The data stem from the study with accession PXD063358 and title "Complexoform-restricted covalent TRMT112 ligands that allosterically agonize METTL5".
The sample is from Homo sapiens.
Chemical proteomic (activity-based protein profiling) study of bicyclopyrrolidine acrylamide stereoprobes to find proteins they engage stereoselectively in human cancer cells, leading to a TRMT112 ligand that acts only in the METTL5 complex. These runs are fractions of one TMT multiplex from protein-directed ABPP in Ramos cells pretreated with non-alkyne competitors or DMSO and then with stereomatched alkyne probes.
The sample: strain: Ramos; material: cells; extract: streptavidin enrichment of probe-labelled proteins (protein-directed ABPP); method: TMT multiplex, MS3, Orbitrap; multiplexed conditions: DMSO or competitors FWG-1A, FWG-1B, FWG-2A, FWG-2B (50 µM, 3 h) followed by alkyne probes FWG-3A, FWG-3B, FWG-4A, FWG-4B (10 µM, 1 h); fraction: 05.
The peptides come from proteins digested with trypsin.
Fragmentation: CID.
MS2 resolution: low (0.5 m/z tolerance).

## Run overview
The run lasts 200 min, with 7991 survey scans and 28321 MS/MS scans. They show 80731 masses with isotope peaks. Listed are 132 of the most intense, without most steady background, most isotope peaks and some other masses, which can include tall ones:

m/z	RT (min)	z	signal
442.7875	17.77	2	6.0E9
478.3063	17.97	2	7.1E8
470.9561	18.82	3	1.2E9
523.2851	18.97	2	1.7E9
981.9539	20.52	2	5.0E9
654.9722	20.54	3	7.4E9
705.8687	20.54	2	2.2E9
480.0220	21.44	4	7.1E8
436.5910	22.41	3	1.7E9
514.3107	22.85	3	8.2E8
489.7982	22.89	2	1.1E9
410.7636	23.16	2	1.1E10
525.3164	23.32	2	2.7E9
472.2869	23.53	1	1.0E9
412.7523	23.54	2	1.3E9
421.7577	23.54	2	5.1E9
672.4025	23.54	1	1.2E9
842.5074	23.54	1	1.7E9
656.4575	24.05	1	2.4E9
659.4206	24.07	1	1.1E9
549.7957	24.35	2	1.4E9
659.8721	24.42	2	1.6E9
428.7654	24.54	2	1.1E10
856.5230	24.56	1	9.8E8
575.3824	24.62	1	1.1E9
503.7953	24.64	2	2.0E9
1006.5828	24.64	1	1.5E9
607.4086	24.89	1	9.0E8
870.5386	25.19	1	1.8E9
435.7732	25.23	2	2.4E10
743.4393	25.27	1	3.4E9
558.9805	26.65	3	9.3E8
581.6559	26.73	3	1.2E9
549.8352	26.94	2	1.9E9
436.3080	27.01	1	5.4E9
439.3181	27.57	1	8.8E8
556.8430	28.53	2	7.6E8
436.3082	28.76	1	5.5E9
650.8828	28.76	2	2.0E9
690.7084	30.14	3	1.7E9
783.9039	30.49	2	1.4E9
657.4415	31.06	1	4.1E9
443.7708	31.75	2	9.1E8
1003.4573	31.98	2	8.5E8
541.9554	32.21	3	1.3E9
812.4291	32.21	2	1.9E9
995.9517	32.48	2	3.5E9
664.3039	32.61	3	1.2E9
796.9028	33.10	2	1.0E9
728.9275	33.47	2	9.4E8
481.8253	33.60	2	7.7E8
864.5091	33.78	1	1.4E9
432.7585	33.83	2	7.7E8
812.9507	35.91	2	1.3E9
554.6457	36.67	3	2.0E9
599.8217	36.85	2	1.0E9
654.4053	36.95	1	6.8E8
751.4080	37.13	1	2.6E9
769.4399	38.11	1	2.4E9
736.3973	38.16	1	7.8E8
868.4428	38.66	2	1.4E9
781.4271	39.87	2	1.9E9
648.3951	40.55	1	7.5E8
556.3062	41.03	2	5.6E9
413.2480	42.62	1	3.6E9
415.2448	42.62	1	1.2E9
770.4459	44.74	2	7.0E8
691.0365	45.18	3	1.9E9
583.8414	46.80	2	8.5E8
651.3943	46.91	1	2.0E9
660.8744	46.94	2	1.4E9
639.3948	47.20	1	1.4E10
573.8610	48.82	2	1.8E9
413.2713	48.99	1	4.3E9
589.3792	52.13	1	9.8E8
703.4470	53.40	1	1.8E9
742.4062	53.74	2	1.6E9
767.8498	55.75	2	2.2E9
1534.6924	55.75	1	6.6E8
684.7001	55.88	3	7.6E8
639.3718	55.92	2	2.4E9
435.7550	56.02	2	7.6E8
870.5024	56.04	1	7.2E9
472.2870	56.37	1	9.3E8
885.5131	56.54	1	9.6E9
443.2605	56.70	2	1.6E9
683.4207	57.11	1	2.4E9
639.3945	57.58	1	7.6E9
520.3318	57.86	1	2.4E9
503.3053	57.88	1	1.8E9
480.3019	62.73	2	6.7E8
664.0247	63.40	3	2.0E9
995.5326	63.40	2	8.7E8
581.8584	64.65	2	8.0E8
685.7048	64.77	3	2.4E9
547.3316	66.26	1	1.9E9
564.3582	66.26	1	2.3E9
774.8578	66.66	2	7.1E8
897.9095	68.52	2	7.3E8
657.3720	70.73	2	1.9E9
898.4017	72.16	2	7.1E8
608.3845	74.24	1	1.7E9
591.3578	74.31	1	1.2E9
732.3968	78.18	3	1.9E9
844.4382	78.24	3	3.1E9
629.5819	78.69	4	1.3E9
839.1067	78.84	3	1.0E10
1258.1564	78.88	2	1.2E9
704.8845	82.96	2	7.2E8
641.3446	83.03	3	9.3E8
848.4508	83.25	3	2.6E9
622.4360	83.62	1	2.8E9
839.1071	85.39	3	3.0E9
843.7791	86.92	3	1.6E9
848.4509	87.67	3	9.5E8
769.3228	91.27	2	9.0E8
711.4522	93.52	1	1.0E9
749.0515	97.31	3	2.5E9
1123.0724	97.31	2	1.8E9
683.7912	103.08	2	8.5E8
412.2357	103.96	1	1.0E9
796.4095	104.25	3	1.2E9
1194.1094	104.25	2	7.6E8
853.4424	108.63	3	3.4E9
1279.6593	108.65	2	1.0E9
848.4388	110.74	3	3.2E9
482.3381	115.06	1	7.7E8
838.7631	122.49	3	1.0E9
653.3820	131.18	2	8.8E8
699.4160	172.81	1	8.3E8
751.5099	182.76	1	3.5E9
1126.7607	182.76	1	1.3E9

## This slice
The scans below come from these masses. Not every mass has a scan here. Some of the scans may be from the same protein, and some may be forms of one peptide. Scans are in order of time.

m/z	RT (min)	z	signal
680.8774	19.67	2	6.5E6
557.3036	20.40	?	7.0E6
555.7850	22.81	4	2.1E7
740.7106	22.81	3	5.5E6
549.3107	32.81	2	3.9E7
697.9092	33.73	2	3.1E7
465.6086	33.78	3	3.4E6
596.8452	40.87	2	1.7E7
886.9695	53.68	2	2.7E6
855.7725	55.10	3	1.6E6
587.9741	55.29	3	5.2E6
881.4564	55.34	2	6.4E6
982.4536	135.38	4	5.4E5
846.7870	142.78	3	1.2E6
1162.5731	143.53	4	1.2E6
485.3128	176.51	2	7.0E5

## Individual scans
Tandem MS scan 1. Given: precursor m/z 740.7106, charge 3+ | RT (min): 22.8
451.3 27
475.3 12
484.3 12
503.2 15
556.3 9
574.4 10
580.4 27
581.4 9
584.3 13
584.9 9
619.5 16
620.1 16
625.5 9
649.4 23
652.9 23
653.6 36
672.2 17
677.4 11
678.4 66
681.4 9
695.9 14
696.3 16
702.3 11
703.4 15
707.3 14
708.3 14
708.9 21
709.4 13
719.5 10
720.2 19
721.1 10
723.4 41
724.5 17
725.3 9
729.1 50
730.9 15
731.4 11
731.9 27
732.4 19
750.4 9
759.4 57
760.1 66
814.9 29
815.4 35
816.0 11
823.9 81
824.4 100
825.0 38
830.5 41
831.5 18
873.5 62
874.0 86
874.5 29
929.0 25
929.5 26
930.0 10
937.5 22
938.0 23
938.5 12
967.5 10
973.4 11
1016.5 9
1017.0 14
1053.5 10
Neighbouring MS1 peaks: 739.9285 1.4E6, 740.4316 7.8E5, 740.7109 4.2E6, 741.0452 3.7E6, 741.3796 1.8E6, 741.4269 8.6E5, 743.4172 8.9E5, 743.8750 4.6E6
Possible sequences:
1) TSSAQVEGGVHSLHSYEK[+304.2071], probability 0.99
Protein: Inosine-5'-monophosphate dehydrogenase 2 (IMPDH2, P12268)
Identified fragments: 451.3 y1; 580.4 y2; 830.5 y4; 967.5 y5; 702.3 y9²⁺; 759.4 y11²⁺; 824.4 y12²⁺; 873.5 y13²⁺; 937.5 y14²⁺; 1016.5 y16²⁺; 678.4 y16³⁺; 475.3 b5; 574.4 b6; 703.4 b7; 1053.5 b11; 695.9 b14²⁺; 556.3 b6-H2O; 581.4 y2 13C; 831.5 y4 13C

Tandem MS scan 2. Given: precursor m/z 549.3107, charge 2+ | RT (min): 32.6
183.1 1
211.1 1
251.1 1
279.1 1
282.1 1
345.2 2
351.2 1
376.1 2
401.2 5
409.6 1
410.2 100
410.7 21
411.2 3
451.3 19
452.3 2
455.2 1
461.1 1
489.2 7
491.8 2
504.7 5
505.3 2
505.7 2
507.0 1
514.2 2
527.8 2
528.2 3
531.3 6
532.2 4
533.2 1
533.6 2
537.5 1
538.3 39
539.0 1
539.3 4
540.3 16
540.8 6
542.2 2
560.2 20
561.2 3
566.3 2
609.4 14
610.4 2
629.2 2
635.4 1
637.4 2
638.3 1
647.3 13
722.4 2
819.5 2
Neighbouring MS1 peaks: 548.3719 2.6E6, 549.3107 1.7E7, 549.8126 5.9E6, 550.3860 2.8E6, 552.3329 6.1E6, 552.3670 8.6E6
Possible sequences:
1) DYPLASK[+304.2071], probability 0.99
Protein: Inosine-5'-monophosphate dehydrogenase 2 (IMPDH2, P12268) (or a close relative)
Identified fragments: 451.3 y1; 538.3 y2; 609.4 y3; 722.4 y4; 410.2 y5²⁺; 376.1 b3; 489.2 b4; 560.2 b5; 647.3 b6; 401.2 y5-H2O²⁺; 542.2 b5-H2O; 629.2 b6-H2O; 540.3 parent-H2O²⁺; 452.3 y1 13C; 561.2 b5 13C; 610.4 y3 13C

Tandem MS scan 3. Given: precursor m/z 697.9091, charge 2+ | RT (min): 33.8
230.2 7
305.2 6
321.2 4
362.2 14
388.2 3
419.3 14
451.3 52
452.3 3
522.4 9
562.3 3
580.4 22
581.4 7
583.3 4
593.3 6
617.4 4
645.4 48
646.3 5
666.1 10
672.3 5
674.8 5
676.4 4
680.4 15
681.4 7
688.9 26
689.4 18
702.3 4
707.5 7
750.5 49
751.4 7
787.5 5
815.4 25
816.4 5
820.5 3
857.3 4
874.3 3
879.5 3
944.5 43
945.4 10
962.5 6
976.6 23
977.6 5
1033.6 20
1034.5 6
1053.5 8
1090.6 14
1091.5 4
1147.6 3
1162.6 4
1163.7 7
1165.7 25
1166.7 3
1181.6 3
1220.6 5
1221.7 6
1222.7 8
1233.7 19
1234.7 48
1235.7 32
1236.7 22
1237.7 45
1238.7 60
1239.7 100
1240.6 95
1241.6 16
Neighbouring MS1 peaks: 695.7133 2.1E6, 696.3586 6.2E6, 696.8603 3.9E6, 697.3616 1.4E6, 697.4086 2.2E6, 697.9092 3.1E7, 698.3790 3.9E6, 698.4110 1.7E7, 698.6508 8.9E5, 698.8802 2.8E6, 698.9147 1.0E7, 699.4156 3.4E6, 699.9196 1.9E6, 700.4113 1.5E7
Possible sequences:
1) [+304.2071]-GGPEGLEK[+304.2071], probability 0.99
Protein: Erythroid differentiation-related factor 1 (EDRF1, Q3B7T1)
Identified fragments: 451.3 y1; 580.4 y2; 750.5 y4; 879.5 y5; 976.6 y6; 1033.6 y7; 362.2 b1; 419.3 b2; 645.4 b4; 702.3 b5; 815.4 b6; 944.5 b7; 562.3 y2-H2O; 676.4 y3-NH3; 617.4 a4; 787.5 a6; 688.9 parent-H2O²⁺; 452.3 y1 13C; 581.4 y2 13C; 646.3 b4 13C; 751.4 y4 13C; 816.4 b6 13C; 945.4 b7 13C; 977.6 y6 13C; 1034.5 y7 13C

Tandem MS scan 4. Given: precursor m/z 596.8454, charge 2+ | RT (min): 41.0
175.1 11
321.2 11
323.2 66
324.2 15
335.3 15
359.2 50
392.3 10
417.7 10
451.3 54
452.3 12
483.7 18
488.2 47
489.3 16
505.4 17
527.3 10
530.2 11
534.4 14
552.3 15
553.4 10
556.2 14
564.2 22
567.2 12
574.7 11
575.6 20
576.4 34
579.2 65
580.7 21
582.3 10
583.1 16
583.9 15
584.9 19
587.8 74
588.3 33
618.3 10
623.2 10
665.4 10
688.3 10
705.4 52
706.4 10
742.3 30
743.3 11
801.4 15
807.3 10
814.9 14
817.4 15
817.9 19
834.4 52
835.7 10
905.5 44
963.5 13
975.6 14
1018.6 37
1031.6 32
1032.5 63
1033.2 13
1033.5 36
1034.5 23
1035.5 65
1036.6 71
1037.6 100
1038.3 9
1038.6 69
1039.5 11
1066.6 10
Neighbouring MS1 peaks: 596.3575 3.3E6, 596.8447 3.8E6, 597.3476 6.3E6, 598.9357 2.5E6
Possible sequences:
1) [+304.2071]-SLAEEALR, probability 0.99
Protein: F-box/SPRY domain-containing protein 1 (FBXO45, P0C2W1)
Identified fragments: 175.1 y1; 359.2 y3; 488.2 y4; 688.3 y6; 801.4 y7; 392.3 b1; 505.4 b2; 576.4 b3; 705.4 b4; 834.4 b5; 905.5 b6; 1018.6 b7; 587.8 parent-H2O²⁺; 489.3 y4 13C; 706.4 b4 13C

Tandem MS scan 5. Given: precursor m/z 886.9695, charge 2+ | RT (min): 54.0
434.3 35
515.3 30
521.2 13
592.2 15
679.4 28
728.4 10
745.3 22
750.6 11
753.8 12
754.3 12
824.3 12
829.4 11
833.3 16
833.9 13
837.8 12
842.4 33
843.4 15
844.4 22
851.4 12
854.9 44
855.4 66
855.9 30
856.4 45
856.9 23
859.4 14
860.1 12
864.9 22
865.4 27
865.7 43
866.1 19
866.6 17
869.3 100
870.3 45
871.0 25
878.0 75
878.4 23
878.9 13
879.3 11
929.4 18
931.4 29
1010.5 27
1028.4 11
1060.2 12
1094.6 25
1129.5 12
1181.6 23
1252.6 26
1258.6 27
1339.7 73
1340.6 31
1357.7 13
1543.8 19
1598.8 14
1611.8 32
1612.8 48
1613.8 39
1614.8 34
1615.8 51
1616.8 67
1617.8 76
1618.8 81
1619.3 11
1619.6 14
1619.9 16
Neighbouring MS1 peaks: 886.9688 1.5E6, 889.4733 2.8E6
Possible sequences:
1) [+304.2071]-ESASYSVTEVQLR, probability 0.99
Protein: Fanconi anemia group J protein (BRIP1, Q9BX63)
Identified fragments: 515.3 y4; 745.3 y6; 844.4 y7; 931.4 y8; 1094.6 y9; 1181.6 y10; 1252.6 y11; 1339.7 y12; 434.3 b1; 521.2 b2; 592.2 b3; 679.4 b4; 842.4 b5; 929.4 b6; 1028.4 b7; 1129.5 b8; 1258.6 b9; 1357.7 b10; 1598.8 b12; 728.4 y6-NH3; 824.3 b5-H2O; 1010.5 b7-H2O; 878.0 parent-H2O²⁺; 843.4 b5 13C; 1340.6 y12 13C

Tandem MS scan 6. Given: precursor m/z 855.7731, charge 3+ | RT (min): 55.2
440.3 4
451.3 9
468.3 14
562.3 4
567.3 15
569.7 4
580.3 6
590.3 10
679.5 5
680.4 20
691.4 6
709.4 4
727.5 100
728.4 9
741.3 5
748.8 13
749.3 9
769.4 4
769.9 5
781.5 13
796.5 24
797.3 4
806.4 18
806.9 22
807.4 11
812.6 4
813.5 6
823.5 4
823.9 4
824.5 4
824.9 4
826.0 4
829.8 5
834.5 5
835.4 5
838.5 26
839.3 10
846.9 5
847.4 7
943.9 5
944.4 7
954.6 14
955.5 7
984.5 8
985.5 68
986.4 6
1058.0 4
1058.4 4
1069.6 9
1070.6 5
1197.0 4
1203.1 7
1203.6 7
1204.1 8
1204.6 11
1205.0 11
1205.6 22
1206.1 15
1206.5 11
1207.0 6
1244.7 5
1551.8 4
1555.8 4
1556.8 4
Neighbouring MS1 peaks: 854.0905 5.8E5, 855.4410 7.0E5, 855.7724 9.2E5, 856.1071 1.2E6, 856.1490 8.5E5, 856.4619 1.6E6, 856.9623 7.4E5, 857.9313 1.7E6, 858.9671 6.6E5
Possible sequences:
1) [+304.2071]-QASIYRDENDDFQVEK[+304.2071], probability 0.90
Protein: Fanconi anemia group J protein (BRIP1, Q9BX63)
Identified fragments: 451.3 y1; 580.3 y2; 679.5 y3; 954.6 y5; 1069.6 y6; 567.3 y11³⁺; 691.4 b9²⁺; 748.8 b10²⁺; 806.9 b11²⁺; 943.9 b13²⁺; 562.3 y2-H2O; 955.5 y5 13C; 1070.6 y6 13C

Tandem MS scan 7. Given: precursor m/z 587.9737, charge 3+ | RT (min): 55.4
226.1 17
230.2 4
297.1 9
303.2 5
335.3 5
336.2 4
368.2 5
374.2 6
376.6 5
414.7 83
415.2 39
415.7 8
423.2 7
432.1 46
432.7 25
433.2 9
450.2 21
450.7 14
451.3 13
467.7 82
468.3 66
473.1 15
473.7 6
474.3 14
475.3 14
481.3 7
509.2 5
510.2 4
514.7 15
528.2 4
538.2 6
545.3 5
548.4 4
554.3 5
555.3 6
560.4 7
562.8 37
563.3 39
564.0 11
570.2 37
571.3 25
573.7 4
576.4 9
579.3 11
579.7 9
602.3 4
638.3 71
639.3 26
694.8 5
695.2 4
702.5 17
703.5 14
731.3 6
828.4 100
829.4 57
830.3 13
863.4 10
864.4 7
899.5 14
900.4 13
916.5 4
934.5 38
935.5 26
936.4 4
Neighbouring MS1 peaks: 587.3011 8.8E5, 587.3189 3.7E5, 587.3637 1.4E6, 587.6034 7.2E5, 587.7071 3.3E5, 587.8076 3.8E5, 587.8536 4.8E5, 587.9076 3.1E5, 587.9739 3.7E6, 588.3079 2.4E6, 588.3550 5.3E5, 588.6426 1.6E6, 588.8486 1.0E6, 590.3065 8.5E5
Possible sequences:
1) [+304.2071]-GFEPQAPEDLAQR, probability 0.99
Protein: DNA-directed RNA polymerase II subunit GRINL1A (POLR2M, P0CAP2)
Identified fragments: 303.2 y2; 374.2 y3; 602.3 y5; 731.3 y6; 828.4 y7; 414.7 y7²⁺; 899.5 y8; 450.2 y8²⁺; 514.7 y9²⁺; 563.3 y10²⁺; 509.2 b2; 863.4 b5; 934.5 b6; 467.7 b6²⁺; 916.5 b6-H2O; 481.3 a2; 638.3 b3 or b9²⁺; 829.4 y7 13C; 864.4 b5 13C; 935.5 b6 13C

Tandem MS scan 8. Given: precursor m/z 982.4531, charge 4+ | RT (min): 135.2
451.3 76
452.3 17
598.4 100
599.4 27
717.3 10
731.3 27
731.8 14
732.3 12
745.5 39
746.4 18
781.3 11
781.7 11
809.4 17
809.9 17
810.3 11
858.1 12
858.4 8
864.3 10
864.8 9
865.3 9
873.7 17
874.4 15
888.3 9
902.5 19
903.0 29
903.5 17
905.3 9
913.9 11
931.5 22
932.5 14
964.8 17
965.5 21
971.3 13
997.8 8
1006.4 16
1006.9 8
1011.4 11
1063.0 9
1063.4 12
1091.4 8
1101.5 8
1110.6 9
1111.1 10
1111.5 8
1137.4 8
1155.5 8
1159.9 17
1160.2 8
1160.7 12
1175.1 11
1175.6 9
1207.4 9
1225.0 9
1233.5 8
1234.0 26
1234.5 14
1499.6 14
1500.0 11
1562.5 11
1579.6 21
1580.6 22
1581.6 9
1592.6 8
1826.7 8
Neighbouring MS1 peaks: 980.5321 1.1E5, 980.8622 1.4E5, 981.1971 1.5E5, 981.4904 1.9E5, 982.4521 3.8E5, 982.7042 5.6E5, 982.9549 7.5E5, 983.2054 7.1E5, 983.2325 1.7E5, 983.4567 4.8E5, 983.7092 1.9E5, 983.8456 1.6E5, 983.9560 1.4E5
Possible sequences:
1) TDADSESDNSDNNTIFVQGLGEGVSTDQVGEFFK[+304.2071], probability 0.90
Protein: TATA-binding protein-associated factor 2N (TAF15, Q92804)
Identified fragments: 451.3 y1; 598.4 y2; 745.5 y3; 931.5 y5; 731.3 y10²⁺; 809.4 y12²⁺; 902.5 y14²⁺; 1101.5 y18²⁺; 1137.4 b11; 1579.6 b15; 913.9 b17²⁺; 1006.4 b19²⁺; 1091.4 b21²⁺; 1155.5 b22²⁺; 1234.0 b24²⁺; 1234.5 b12-NH3; 1562.5 b15-NH3; 874.4 y4 or y13²⁺; 452.3 y1 13C; 599.4 y2 13C; 746.4 y3 13C; 932.5 y5 13C; 1580.6 b15 13C

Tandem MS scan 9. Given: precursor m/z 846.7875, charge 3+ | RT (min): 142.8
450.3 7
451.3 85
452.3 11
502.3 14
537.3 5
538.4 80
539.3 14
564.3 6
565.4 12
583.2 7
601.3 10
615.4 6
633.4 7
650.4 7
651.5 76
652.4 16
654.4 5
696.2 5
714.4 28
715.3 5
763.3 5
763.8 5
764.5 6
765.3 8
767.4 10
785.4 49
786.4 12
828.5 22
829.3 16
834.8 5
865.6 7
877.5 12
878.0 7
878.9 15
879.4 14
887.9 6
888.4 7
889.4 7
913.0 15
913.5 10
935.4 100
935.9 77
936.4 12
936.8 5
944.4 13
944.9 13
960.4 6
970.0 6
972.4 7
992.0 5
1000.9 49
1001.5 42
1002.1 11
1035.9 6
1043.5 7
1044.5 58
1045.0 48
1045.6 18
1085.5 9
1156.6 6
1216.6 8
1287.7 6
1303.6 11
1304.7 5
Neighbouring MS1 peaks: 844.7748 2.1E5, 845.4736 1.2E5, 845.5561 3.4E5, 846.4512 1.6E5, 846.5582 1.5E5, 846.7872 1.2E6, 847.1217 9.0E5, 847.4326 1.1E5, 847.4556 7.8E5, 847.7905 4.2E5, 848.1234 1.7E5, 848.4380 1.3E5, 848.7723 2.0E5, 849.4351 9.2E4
Possible sequences:
1) EVSDGIIAPGYEEEALTILSK[+304.2071], probability 0.99
Protein: Bifunctional purine biosynthesis protein ATIC (ATIC, P31939)
Identified fragments: 451.3 y1; 538.4 y2; 651.5 y3; 764.5 y4; 865.6 y5; 654.4 y9²⁺; 877.5 y13²⁺; 913.0 y14²⁺; 601.3 b6; 714.4 b7; 785.4 b8; 887.9 b17²⁺; 944.9 b18²⁺; 1000.9 b19²⁺; 1044.5 b20²⁺; 633.4 y3-H2O; 767.4 b8-H2O; 828.5 b16-H2O²⁺; 878.9 b17-H2O²⁺; 935.4 b18-H2O²⁺; 992.0 b19-H2O²⁺; 452.3 y1 13C; 539.3 y2 13C; 652.4 y3 13C; 715.3 b7 13C; 786.4 b8 13C

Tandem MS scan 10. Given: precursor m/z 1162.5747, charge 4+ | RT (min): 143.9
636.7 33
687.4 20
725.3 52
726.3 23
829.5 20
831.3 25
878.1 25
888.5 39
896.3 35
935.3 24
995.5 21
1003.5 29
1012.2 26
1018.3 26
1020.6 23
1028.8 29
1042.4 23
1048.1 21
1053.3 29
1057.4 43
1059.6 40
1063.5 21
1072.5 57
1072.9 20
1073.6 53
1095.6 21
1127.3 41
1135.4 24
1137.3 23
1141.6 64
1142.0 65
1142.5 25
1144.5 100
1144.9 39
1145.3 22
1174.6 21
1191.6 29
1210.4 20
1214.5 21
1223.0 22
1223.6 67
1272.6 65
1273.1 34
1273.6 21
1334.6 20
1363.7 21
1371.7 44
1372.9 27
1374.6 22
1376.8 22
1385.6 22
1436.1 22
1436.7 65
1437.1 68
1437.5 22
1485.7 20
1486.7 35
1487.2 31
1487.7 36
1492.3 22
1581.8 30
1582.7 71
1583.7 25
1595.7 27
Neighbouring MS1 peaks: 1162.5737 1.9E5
Possible sequences:
1) [+304.2071]-VLEPSETLVVSSETPTEVYPEPSTSTTM[+15.9949]DFPESSAIEALR via the M+1 peak, probability 0.90
Protein: Protein SON (SON, P18583)
Identified fragments: 1072.5 y10; 1334.6 y12; 1582.7 y14; 1142.0 y21²⁺; 1223.0 y22²⁺; 1436.1 y26²⁺; 1486.7 y27²⁺; 1371.7 b10; 1272.6 b9 or y23²⁺; 1372.9 b10 13C; 1583.7 y14 13C

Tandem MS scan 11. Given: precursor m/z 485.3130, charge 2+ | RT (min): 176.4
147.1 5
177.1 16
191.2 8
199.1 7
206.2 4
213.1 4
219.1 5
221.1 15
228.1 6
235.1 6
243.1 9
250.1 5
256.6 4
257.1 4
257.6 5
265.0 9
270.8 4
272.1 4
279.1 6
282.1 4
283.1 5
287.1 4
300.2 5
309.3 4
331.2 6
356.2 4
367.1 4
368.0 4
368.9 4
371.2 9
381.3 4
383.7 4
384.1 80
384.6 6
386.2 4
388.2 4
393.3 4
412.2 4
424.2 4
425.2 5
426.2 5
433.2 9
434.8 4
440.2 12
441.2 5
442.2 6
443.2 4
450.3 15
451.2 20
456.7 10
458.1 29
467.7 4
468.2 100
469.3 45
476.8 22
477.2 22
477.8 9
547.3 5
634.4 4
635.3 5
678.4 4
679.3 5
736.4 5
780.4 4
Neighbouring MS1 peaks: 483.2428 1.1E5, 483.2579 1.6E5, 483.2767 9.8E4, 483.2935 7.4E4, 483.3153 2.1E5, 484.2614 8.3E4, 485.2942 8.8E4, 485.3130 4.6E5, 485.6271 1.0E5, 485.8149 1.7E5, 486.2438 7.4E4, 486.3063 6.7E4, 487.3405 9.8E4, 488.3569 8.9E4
Possible sequences: unidentified

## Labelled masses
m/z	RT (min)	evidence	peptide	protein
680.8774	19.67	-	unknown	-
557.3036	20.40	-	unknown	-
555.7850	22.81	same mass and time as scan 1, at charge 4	TSSAQVEGGVHSLHSYEK[+304.2071]	IMPDH2
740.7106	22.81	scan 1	TSSAQVEGGVHSLHSYEK[+304.2071]	IMPDH2
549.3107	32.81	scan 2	DYPLASK[+304.2071]	IMPDH2 (or a close relative)
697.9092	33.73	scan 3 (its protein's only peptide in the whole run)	[+304.2071]-GGPEGLEK[+304.2071]	EDRF1 (rests on one peptide)
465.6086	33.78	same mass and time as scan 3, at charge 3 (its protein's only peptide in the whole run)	[+304.2071]-GGPEGLEK[+304.2071]	EDRF1 (rests on one peptide)
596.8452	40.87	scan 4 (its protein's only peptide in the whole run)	[+304.2071]-SLAEEALR	FBXO45 (rests on one peptide)
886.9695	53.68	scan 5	[+304.2071]-ESASYSVTEVQLR	BRIP1
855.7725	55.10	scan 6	[+304.2071]-QASIYRDENDDFQVEK[+304.2071]	BRIP1
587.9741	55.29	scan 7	[+304.2071]-GFEPQAPEDLAQR	POLR2M
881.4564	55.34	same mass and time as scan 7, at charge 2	[+304.2071]-GFEPQAPEDLAQR	POLR2M
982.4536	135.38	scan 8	TDADSESDNSDNNTIFVQGLGEGVSTDQVGEFFK[+304.2071]	TAF15
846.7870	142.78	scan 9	EVSDGIIAPGYEEEALTILSK[+304.2071]	ATIC
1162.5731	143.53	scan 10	[+304.2071]-VLEPSETLVVSSETPTEVYPEPSTSTTM[+15.9949]DFPESSAIEALR via the M+1 peak	SON
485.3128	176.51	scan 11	unknown	-

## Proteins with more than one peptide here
- Scans 1 and 2: 2 peptides of Inosine-5'-monophosphate dehydrogenase 2 (IMPDH2, P12268). These scans cover residues 232-238 and 494-511 of its 514 residues. 1 of the peptides could also come from a close relative.
- Scans 5 and 6: 2 peptides of Fanconi anemia group J protein (BRIP1, Q9BX63). These scans cover residues 143-158 and 404-416 of its 1249 residues.